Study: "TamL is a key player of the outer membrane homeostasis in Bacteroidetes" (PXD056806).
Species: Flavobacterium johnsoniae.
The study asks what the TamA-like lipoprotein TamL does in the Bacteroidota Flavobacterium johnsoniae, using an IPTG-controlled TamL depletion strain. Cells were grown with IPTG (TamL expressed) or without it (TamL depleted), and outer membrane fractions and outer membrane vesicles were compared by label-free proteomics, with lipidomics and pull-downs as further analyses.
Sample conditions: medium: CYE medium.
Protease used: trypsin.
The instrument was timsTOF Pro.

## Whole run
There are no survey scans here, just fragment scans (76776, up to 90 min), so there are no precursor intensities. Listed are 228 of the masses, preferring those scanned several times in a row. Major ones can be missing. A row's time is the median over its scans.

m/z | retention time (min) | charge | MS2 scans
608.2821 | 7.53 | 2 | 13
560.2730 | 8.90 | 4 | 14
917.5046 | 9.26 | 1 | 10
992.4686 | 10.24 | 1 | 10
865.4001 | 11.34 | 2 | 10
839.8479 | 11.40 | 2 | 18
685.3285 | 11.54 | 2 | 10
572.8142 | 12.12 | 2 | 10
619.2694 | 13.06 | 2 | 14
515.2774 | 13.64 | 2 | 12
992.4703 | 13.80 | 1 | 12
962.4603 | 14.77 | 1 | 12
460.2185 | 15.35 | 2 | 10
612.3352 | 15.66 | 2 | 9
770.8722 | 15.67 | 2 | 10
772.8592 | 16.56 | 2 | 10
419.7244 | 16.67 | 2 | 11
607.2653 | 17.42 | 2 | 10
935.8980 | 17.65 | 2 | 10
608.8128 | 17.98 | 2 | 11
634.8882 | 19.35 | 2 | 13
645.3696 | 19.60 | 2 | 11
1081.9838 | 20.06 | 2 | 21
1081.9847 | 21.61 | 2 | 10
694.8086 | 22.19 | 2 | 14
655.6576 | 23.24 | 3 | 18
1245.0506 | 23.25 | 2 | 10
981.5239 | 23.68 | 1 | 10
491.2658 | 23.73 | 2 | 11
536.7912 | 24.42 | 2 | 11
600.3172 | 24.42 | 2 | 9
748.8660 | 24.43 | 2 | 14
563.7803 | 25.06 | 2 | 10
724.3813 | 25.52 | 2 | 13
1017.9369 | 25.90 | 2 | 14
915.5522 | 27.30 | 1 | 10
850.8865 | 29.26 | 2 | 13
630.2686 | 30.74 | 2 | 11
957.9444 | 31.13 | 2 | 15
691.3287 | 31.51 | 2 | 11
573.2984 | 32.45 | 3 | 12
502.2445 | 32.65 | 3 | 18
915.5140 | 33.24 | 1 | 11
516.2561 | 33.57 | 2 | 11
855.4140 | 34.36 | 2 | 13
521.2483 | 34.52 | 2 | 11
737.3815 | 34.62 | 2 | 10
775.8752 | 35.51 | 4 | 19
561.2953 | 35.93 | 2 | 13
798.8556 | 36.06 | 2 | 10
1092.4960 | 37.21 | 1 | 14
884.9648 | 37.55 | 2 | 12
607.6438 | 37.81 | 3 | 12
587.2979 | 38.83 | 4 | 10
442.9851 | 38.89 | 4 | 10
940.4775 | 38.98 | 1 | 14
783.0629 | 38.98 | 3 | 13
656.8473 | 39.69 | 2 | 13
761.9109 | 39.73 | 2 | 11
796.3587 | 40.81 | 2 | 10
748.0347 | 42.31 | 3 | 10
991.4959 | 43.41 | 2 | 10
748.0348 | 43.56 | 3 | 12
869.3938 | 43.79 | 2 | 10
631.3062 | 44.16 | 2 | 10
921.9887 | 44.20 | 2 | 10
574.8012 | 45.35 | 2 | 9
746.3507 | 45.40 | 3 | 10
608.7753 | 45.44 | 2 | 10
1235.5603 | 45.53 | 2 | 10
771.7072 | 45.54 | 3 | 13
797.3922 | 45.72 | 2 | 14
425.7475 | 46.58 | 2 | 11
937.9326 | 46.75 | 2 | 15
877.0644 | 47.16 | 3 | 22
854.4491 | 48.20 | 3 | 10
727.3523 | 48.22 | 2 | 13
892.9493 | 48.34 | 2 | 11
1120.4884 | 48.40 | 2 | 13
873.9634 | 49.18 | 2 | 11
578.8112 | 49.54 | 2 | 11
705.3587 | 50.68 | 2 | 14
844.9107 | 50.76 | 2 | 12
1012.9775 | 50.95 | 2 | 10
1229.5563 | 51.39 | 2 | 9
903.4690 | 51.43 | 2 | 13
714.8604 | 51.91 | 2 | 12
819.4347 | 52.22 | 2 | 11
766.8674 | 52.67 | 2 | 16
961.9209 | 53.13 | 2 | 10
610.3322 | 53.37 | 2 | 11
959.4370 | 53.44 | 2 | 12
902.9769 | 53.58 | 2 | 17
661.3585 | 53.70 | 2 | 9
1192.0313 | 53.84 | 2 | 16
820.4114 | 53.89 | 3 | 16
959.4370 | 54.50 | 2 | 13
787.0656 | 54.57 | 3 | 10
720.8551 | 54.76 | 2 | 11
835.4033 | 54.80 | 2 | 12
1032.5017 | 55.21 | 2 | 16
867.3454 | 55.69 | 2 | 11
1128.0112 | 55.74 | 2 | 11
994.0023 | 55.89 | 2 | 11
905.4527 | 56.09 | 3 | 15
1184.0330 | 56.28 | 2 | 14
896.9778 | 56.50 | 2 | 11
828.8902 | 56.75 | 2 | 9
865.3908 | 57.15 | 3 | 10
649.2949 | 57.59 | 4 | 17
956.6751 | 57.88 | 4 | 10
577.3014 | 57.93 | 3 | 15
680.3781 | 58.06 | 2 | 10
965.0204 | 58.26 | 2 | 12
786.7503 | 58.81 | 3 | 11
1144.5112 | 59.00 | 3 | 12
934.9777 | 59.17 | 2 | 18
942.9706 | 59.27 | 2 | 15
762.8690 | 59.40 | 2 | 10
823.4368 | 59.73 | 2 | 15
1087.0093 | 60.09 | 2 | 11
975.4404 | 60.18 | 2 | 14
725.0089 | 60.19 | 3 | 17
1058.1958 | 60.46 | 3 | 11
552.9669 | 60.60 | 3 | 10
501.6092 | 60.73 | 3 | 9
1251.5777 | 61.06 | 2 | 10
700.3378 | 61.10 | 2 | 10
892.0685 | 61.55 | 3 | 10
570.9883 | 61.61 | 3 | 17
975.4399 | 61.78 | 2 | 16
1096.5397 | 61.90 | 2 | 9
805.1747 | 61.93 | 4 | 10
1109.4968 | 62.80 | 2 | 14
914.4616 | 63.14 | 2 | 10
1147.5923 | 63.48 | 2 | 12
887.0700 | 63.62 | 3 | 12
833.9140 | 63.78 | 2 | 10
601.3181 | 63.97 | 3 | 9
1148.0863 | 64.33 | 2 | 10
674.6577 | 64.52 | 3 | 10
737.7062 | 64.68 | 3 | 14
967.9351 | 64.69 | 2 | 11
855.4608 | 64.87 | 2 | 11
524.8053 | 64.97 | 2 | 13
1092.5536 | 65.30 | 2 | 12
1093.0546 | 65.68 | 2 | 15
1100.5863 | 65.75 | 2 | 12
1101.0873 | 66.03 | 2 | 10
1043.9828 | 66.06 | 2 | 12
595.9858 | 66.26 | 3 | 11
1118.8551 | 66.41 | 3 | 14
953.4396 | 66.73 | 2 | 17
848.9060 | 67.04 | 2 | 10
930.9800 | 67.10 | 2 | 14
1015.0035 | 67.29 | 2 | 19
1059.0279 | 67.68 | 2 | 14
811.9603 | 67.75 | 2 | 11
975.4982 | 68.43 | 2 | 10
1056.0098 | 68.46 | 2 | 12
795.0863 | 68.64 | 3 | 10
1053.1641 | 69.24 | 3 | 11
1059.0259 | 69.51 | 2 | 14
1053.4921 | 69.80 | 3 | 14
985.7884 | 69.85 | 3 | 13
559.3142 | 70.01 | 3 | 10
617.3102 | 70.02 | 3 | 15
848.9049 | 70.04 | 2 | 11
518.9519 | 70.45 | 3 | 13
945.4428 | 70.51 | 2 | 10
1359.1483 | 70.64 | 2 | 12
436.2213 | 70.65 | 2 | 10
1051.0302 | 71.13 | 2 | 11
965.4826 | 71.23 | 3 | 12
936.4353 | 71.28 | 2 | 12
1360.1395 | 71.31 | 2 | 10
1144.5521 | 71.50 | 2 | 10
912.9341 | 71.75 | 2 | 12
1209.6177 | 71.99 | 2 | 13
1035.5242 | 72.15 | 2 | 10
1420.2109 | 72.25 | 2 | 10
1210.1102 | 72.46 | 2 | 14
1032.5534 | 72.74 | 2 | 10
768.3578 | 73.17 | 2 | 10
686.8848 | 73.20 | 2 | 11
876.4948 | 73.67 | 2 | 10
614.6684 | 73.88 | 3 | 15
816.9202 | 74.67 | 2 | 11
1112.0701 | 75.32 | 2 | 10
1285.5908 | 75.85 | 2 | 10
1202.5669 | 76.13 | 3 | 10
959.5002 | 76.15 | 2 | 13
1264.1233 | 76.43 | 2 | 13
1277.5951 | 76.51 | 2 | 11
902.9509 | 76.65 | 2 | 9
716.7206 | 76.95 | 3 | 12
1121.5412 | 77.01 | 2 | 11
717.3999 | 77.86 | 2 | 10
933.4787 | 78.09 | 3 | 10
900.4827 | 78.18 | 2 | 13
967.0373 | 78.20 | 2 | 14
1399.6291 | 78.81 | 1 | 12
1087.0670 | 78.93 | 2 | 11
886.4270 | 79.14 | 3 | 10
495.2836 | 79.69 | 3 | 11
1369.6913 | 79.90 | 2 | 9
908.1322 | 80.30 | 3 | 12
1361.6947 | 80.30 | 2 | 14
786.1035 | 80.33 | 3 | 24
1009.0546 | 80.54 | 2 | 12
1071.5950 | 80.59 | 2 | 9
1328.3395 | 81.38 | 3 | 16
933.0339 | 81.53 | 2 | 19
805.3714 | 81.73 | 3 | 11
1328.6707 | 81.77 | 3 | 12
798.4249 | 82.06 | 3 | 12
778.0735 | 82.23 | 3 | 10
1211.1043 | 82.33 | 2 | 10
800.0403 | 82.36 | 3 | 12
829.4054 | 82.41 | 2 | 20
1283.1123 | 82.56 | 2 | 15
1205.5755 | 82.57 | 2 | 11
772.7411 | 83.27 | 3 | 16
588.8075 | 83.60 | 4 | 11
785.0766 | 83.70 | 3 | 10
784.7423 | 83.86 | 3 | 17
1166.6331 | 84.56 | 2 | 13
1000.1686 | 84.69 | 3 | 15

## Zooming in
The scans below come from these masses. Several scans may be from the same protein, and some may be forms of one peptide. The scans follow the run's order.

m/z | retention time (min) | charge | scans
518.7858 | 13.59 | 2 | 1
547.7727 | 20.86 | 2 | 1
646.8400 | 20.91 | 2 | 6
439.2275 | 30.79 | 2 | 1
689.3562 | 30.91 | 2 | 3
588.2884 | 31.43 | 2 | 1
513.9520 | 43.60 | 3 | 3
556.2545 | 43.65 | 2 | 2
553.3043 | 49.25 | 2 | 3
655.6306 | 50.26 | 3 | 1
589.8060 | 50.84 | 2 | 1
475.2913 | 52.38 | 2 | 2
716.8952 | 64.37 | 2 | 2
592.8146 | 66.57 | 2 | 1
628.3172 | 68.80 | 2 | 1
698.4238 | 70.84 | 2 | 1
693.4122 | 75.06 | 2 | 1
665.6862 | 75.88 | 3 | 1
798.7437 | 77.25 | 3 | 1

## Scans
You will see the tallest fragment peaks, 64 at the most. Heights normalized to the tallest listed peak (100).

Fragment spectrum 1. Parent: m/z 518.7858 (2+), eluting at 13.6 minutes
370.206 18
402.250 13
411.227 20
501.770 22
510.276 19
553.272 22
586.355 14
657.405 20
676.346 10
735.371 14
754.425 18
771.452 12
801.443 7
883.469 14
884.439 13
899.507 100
Interpretation: HQNAIALNR
Certainty: 99%
Competing matches: none
From: histidine kinase (Fjoh_0560, A5FMH3)
Peak labels: y3 +LNR (402.25), y6 +AIA (657.41), y7 +N (771.45), y8 +Q (899.51), y7-NH3 (754.43), precursor-NH3 2+ (510.28), internal-NAIA (370.21)

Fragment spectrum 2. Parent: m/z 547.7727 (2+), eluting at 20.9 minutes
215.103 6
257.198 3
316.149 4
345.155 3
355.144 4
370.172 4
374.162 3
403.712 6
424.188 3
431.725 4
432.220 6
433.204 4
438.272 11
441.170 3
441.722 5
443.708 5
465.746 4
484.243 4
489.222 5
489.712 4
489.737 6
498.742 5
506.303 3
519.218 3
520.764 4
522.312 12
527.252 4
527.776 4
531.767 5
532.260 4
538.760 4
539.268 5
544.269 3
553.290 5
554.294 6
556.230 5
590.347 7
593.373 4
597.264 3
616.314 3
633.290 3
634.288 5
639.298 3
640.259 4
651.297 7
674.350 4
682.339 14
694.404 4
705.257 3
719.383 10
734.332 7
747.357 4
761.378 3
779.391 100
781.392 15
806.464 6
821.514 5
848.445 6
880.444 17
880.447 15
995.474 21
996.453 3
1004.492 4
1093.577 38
Interpretation: VDTPEDYKK
Certainty: 99%
Competing matches: none
From: cytochrome-c oxidase (SAMN05444388_101275, A0A1M6RCL9)
Peak labels: y3 +YKK (438.27), y4 +D (553.29), y5 +E (682.34), y6 +P (779.39), y7 +T (880.44), y8 +D (995.47), b2 +VD (215.10), b3 +T (316.15), y2-H2O (257.20), y6-H2O (761.38), y7-H2O 2+ (431.73), precursor-H2O 2+ (538.76), precursor-NH3 2+ (539.27), internal-PEDYK (633.29)

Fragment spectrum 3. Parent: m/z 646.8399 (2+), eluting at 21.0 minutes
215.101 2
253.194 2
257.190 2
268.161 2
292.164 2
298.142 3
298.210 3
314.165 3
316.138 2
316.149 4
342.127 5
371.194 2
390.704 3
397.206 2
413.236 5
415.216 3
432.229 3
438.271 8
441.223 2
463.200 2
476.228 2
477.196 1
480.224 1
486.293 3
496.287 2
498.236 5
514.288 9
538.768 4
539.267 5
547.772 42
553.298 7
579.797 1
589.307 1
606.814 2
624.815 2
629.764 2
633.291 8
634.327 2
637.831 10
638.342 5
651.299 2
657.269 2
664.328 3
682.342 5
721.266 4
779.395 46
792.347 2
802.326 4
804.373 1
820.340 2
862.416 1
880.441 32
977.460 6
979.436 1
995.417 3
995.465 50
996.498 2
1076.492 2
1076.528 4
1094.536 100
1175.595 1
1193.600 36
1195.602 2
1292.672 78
Compared with scan 2, this peptide measures about 198.13 Da heavier. Recurring here: scan 2's y3, y4, y5, y6, y7 and y8. Shifted by that mass: that scan's b2 to 413.24 (b4 here), b3 to 514.29 (b5 here).
Interpretation: VVVDTPEDYKK
Certainty: 99%
Competing matches: none
From: cytochrome-c oxidase (SAMN05444388_101275, A0A1M6RCL9)
Peak labels: y3 +YKK (438.27), y4 +D (553.30), y5 +E (682.34), y6 +P (779.40), y7 +T (880.44), y8 +D (995.47), y8 2+ (498.24), y9 +V (1094.54), y9 2+ (547.77), y10 +V (1193.60), b3 +VVV (298.21), b4 +D (413.24), b5 +T (514.29), y5-H2O (664.33), y8-H2O (977.46), y9-H2O (1076.53), y9-H2O 2+ (538.77), y10-H2O (1175.60), a5 (486.29), precursor-H2O 2+ (637.83), precursor (1292.67), internal-VD (215.10), internal-YK (292.16), internal-VDT-H2O (298.14), internal-VDT (316.15), internal-PED (342.13), internal-VVDT (415.22), internal-PEDYK (633.29)

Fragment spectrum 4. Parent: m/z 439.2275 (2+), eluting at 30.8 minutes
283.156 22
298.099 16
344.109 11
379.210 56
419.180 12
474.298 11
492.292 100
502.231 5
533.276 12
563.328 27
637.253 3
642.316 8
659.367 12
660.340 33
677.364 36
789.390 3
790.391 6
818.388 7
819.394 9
Interpretation: AENALFGR
Certainty: 99%
Competing matches: none
From: Ferredoxin (Fjoh_1048, A5FL38)
Peak labels: y3 +FGR (379.21), y4 +L (492.29), y5 +A (563.33), y6 +N (677.36), y6-NH3 (660.34), y7-NH3 (789.39), b3-NH3 (298.10)

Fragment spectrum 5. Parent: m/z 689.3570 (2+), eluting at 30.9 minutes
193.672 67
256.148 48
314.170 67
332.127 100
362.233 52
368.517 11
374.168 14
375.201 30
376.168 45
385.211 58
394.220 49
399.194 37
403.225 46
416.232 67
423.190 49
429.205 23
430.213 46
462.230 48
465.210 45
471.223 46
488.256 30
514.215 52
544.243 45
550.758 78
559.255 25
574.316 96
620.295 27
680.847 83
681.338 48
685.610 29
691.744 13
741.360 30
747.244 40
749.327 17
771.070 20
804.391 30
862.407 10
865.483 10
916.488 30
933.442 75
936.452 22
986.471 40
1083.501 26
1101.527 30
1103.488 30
Interpretation: FLNSNLDPDKSK
Certainty: 90%
Competing matches: none
From: SusC-like TonB-dependent receptor (Fjoh_4095, A5FCH0)
Peak labels: y3 +KSK (362.23), y5 +PD (574.32), y8 +NLD (916.49), b3 +FLN (375.20), b4 +S (462.23), b7 +NLD (804.39), y9-NH3 (986.47), y10-NH3 2+ (550.76), b5-NH3 (559.26), precursor-NH3 2+ (680.85), internal-LNSN (429.21)

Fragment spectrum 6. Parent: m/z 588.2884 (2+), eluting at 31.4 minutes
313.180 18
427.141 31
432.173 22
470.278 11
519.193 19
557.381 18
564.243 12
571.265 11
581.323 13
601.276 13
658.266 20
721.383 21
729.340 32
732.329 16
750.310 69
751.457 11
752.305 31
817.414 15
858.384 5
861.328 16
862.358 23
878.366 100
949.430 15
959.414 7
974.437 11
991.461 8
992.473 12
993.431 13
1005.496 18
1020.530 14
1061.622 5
Interpretation: ALIQGEEMER
Certainty: 90%
Competing matches: none
From: histidine kinase (Fjoh_0560, A5FMH3)
Peak labels: y4 (564.24), y6 +GE (750.31), y7 +Q (878.37), y8 +I (991.46), y7-NH3 (861.33), y8-NH3 (974.44)

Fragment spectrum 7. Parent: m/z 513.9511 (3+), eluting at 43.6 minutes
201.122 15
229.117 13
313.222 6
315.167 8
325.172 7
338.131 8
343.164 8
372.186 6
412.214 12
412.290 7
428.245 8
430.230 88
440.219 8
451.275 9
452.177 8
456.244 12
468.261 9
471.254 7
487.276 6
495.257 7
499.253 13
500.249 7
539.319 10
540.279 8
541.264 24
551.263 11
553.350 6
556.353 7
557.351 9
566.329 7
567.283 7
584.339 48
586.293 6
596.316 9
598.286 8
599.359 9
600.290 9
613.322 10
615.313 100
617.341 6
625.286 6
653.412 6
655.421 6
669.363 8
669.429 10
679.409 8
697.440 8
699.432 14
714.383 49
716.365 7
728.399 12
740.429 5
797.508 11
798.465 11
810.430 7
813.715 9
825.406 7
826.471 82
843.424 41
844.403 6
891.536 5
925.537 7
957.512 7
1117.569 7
Interpretation: LKAGDVLEVGQPEGK
Certainty: 90%
Competing matches: none
From: Ferredoxin (Fjoh_1048, A5FL38)
Peak labels: y4 (430.23), y6 +GQ (615.31), y7 +V (714.38), y8 +E (843.42), b3 +LKA (313.22), b6 +GDV (584.34), b8 +LE (826.47), b9 +V (925.54), y3-H2O (315.17), y4-H2O (412.21), y5-H2O (540.28), y5-NH3 (541.26), y6-NH3 (598.29), y8-H2O (825.41), b6-H2O (566.33), b7-H2O (679.41), internal-EV-CO (201.12), internal-EV (229.12), internal-AGDV (343.16), internal-KAGD (372.19)

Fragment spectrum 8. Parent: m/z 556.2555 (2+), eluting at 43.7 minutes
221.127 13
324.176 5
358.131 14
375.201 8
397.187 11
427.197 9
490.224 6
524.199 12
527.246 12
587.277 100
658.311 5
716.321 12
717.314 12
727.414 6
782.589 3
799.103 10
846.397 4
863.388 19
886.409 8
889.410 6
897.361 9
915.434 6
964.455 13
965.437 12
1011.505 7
Interpretation: FTFEPDAER
Certainty: 99%
Competing matches: none
From: Ferredoxin (Fjoh_1048, A5FL38)
Peak labels: y3 +AER (375.20), y4 +D (490.22), y5 +P (587.28), y6 +E (716.32), y7 +F (863.39), a2 (221.13)

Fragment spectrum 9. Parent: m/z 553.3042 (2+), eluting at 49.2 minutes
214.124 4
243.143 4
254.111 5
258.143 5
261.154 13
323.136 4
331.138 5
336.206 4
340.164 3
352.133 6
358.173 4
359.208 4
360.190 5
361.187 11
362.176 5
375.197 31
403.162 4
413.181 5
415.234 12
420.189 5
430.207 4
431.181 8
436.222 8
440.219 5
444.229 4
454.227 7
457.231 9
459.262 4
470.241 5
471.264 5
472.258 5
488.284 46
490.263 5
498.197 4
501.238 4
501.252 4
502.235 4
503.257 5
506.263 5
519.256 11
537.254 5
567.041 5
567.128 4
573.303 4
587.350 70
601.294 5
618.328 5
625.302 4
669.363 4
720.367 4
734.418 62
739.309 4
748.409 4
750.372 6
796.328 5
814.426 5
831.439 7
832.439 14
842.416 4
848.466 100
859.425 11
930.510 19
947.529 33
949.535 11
Interpretation: SAVNFVLNNK
Certainty: 99%
Competing matches: none
From: Ferredoxin (Fjoh_1048, A5FL38)
Peak labels: y2 +NK (261.15), y3 +N (375.20), y4 +L (488.28), y5 +V (587.35), y6 +F (734.42), y7 +N (848.47), y8 +V (947.53), b3 +SAV (258.14), b5 +NF (519.26), b6 +V (618.33), y2-H2O (243.14), y3-NH3 (358.17), y4-NH3 (471.26), y7-NH3 (831.44), y8-NH3 (930.51), b5-H2O (501.25), b5-NH3 (502.24), b6-NH3 (601.29), internal-VNF (361.19)

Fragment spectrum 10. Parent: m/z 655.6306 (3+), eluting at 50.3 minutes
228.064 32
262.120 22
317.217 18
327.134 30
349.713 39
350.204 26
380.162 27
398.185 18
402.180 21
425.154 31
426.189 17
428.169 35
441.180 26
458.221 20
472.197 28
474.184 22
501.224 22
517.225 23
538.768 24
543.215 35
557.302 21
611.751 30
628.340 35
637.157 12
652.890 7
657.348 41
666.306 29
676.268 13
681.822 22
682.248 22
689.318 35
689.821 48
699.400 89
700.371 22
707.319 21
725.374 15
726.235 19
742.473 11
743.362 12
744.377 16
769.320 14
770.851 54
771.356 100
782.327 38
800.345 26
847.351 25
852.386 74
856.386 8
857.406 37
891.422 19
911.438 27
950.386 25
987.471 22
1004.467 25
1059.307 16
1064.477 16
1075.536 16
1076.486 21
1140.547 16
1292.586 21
Interpretation: FNYYSQSAFNDAVSHSK
Certainty: 99%
Competing matches: none
From: SusC-like TonB-dependent receptor (Fjoh_4095, A5FCH0)
Peak labels: y5 (557.30), y6 +A (628.34), y7 +D (743.36), y8 +N (857.41), y9 +F (1004.47), y13 2+ (689.32), y14 2+ +Y (770.85), y15 2+ +Y (852.39), b2 +FN (262.12), y13 2+ iso1 (689.82)

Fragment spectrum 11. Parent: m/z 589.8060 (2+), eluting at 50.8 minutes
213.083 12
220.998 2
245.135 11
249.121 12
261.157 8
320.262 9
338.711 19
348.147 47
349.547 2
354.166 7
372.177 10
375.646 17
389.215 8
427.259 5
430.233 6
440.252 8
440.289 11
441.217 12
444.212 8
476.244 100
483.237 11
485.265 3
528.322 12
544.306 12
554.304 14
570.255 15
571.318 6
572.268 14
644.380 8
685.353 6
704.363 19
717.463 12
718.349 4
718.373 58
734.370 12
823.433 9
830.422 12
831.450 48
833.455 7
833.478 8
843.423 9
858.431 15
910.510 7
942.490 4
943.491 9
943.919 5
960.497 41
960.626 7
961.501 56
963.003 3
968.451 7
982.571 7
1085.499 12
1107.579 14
Interpretation: AFEIEISQNK
Certainty: 99%
Competing matches: none
From: Aspartate kinase (Fjoh_2575, A5FGQ9)
Peak labels: y2 +NK (261.16), y3 +Q (389.22), y4 +S (476.24), y6 +EI (718.37), y7 +I (831.45), y8 +E (960.50), y9 +F (1107.58), y5-H2O (571.32), y8-H2O (942.49), y8-NH3 (943.49), b5-H2O (572.27), b6-H2O (685.35), internal-EIE-H2O (354.17), internal-EIE (372.18)

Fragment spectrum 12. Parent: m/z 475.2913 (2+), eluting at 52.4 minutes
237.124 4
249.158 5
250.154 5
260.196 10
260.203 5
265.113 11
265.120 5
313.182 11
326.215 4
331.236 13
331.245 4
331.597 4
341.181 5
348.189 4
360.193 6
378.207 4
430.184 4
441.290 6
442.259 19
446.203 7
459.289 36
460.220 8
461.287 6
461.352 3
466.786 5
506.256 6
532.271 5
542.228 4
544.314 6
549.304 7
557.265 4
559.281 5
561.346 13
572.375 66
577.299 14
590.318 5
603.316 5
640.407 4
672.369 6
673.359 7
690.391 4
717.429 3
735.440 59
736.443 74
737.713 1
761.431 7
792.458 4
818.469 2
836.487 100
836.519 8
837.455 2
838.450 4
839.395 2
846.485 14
Interpretation: ITYLQALK
Certainty: 99%
Competing matches: none
From: Undecaprenyl-diphosphatase (uppP, Q9RB37)
Peak labels: y2 +LK (260.20), y3 +A (331.24), y4 +Q (459.29), y5 +L (572.38), y6 +Y (735.44), y7 +T (836.49), b3 +ITY (378.21), b6 +LQA (690.39), y4-NH3 (442.26), y7-H2O (818.47), b3-H2O (360.19), b6-H2O (672.37), b6-NH3 (673.36), internal-TY-CO (237.12), internal-TY (265.12)

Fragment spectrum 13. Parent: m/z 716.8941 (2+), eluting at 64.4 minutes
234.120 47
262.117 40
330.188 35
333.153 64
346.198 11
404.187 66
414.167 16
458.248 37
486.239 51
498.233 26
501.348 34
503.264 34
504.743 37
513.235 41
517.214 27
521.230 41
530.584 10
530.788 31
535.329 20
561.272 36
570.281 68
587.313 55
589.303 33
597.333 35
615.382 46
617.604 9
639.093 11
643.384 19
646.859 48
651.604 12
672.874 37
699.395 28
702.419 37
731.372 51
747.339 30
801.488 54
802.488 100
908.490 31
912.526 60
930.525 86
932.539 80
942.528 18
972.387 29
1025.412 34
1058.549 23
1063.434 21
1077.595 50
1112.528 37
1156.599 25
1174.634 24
Interpretation: AAVNFEVSNQLIK
Certainty: 99%
Competing matches: none
From: Aspartate kinase (Fjoh_2575, A5FGQ9)
Peak labels: y4 (501.35), y5 +N (615.38), y6 +S (702.42), y7 +V (801.49), y8 +E (930.53), y9 +F (1077.60), b5 (503.26), b7 +EV (731.37), y8-H2O (912.53), y9-NH3 2+ (530.79), y10-NH3 (1174.63), y10-H2O 2+ (587.31), y12-NH3 2+ (672.87), b5-NH3 (486.24)

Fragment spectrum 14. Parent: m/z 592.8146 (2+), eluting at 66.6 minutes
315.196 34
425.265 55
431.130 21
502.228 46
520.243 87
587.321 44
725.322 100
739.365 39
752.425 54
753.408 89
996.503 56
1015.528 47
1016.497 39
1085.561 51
Interpretation: VADFSIEYLK
Certainty: 90%
Competing matches: none
From: beta-N-acetylhexosaminidase (SAMN05444388_106146, A0A1M5Q0R3)
Peak labels: y6 (752.43), y9 +ADF (1085.56), b5 (520.24), y8-H2O (996.50), b5-H2O (502.23)

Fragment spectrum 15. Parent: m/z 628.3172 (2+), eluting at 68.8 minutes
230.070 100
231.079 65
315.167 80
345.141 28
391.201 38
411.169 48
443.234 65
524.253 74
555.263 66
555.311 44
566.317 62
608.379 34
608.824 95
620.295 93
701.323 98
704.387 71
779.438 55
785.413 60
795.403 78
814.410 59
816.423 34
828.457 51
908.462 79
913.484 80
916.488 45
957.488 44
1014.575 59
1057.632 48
Interpretation: DNIVLFYTDR
Certainty: 90%
Competing matches: none
From: Aspartate kinase (Fjoh_2575, A5FGQ9)
Peak labels: y3 +TDR (391.20), y5 +FY (701.32), y6 +L (814.41), y7 +V (913.48), b5 (555.31), a3 (315.17)

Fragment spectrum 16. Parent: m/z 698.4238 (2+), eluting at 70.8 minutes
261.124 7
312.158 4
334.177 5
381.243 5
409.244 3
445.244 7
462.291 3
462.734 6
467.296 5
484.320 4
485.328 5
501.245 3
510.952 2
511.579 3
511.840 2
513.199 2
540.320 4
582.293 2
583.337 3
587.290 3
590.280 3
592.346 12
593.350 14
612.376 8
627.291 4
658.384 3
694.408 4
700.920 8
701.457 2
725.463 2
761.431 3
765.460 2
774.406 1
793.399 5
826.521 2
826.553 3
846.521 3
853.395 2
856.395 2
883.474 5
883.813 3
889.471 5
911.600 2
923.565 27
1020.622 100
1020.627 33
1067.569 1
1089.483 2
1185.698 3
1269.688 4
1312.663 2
Interpretation: VLYPPTIQPVLR
Certainty: 99%
Competing matches: none
From: Aspartate kinase (Fjoh_2575, A5FGQ9)
Peak labels: y4 (484.32), y5 +Q (612.38), y6 +I (725.46), y7 +T (826.52), y8 +P (923.57), y8 2+ (462.29), y9 +P (1020.62), y10 2+ +Y (592.35), y4-NH3 (467.30), y10-H2O 2+ (583.34), internal-YP (261.12), internal-PPTI (409.24)

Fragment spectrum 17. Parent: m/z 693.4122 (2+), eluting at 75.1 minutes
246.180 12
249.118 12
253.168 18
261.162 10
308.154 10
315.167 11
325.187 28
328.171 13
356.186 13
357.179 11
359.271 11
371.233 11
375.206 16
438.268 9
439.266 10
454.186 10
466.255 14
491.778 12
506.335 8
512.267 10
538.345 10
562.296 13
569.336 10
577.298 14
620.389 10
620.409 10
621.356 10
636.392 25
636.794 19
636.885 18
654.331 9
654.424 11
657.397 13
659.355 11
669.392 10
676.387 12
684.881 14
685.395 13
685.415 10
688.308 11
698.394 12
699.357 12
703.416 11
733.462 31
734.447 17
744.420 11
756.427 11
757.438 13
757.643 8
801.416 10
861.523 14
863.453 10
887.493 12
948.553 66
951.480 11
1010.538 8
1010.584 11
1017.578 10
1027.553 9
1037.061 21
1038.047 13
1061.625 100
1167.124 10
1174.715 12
Interpretation: NPILSQNLFLVK
Certainty: 99%
Competing matches: none
From: Scramblase (SAMN05444388_102618, A0A1M5JN72)
Peak labels: y2 +VK (246.18), y3 +L (359.27), y4 +F (506.34), y6 +NL (733.46), y7 +Q (861.52), y8 +S (948.55), y9 +L (1061.63), y10 +I (1174.72), y11 2+ +P (636.39), b3 +NPI (325.19), b4 +L (438.27), b9 (1027.55), b8-NH3 (863.45), b9-NH3 (1010.54)

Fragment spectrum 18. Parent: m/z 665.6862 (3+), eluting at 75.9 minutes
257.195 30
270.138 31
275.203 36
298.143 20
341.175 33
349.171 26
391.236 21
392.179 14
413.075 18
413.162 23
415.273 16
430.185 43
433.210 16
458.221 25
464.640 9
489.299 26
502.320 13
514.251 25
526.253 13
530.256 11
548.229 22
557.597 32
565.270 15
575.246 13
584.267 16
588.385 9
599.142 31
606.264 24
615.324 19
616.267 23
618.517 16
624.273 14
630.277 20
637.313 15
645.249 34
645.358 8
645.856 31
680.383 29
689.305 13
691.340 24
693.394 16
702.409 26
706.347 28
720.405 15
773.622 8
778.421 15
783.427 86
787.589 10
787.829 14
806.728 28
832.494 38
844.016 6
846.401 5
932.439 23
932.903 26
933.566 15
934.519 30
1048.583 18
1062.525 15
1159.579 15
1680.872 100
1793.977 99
Interpretation: SNLDYLLENTPFVVDKK
Certainty: 99%
Competing matches: none
From: histidine kinase (Fjoh_0560, A5FMH3)
Peak labels: y2 +KK (275.20), y4 +VD (489.30), y7 +PFV (832.49), y11 2+ (645.36), y13 2+ +YL (783.43), y14 +D (1680.87), y15 +L (1793.98), b4 (430.19), b6 +YL (706.35), b9 +LEN (1062.53), y2-H2O (257.20), y10-NH3 (1159.58), y12-NH3 2+ (693.39), b3-NH3 (298.14), b4-NH3 (413.16), b5-H2O (575.25), b6-NH3 (689.31), internal-LDY (392.18), internal-LENT (458.22)

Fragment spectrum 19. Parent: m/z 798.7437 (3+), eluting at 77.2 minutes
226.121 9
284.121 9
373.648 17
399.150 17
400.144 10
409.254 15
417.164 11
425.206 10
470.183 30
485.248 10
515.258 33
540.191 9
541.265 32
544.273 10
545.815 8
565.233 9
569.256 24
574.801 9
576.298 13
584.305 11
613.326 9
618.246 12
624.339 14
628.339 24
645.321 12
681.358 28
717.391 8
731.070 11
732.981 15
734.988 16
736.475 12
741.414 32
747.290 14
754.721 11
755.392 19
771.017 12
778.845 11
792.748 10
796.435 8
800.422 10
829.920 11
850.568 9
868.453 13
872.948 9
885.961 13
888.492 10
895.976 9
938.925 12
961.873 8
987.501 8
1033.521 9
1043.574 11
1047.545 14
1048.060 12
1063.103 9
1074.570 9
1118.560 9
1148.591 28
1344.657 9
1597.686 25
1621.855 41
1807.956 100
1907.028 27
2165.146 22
Interpretation: ETADAVSVLFNVPEQLKQDYK
Certainty: 90%
Competing matches: none
From: Ferredoxin (Fjoh_1048, A5FL38)
Peak labels: y3 +DYK (425.21), y5 +KQ (681.36), y9 (1148.59), y9 2+ (574.80), y10 2+ +V (624.34), y13 +LFN (1621.86), y15 +SV (1807.96), y16 +V (1907.03), b4 (417.16), b10 (1033.52), y15-NH3 2+ (895.98), b3-H2O (284.12), b4-H2O (399.15), b5-H2O (470.18), b6-H2O (569.26), b9-H2O (868.45), precursor-H2O 3+ (792.75)

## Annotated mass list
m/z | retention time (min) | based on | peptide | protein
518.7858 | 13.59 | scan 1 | HQNAIALNR | histidine kinase (A5FMH3)
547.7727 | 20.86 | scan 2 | VDTPEDYKK | cytochrome-c oxidase (A0A1M6RCL9)
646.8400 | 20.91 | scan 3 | VVVDTPEDYKK | cytochrome-c oxidase (A0A1M6RCL9)
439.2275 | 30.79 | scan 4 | AENALFGR | Ferredoxin (A5FL38)
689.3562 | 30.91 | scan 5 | FLNSNLDPDKSK | SusC-like TonB-dependent receptor (A5FCH0)
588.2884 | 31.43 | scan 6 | ALIQGEEMER | histidine kinase (A5FMH3)
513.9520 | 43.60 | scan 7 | LKAGDVLEVGQPEGK | Ferredoxin (A5FL38)
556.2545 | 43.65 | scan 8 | FTFEPDAER | Ferredoxin (A5FL38)
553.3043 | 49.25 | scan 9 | SAVNFVLNNK | Ferredoxin (A5FL38)
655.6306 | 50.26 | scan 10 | FNYYSQSAFNDAVSHSK | SusC-like TonB-dependent receptor (A5FCH0)
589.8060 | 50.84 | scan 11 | AFEIEISQNK | Aspartate kinase (A5FGQ9)
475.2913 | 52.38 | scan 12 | ITYLQALK | uppP
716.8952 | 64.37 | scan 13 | AAVNFEVSNQLIK | Aspartate kinase (A5FGQ9)
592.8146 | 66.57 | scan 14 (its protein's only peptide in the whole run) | VADFSIEYLK | beta-N-acetylhexosaminidase (A0A1M5Q0R3) (rests on one peptide)
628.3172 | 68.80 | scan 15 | DNIVLFYTDR | Aspartate kinase (A5FGQ9)
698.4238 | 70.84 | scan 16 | VLYPPTIQPVLR | Aspartate kinase (A5FGQ9)
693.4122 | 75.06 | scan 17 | NPILSQNLFLVK | Scramblase (A0A1M5JN72)
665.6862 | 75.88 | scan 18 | SNLDYLLENTPFVVDKK | histidine kinase (A5FMH3)
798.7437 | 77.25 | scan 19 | ETADAVSVLFNVPEQLKQDYK | Ferredoxin (A5FL38)

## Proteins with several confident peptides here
- Scans 1, 6 and 18: 3 peptides of histidine kinase (Fjoh_0560, A5FMH3). These scans cover residues 289-297, 317-333 and 465-474 of its 670 residues.
- Scans 2 and 3: 2 peptides of cytochrome-c oxidase (SAMN05444388_101275, A0A1M6RCL9). These scans cover residues 330-340 of its 396 residues.
- Scans 4, 7, 8, 9 and 19: 5 peptides of Ferredoxin (Fjoh_1048, A5FL38). These scans cover residues 15-35, 88-111, 183-190 and 194-203 of its 350 residues.
- Scans 5 and 10: 2 peptides of SusC-like TonB-dependent receptor (Fjoh_4095, A5FCH0). These scans cover residues 253-269 and 283-294 of its 1123 residues.
- Scans 11, 13, 15 and 16: 4 peptides of Aspartate kinase (Fjoh_2575, A5FGQ9). These scans cover residues 161-173, 263-274, 376-385 and 774-783 of its 815 residues.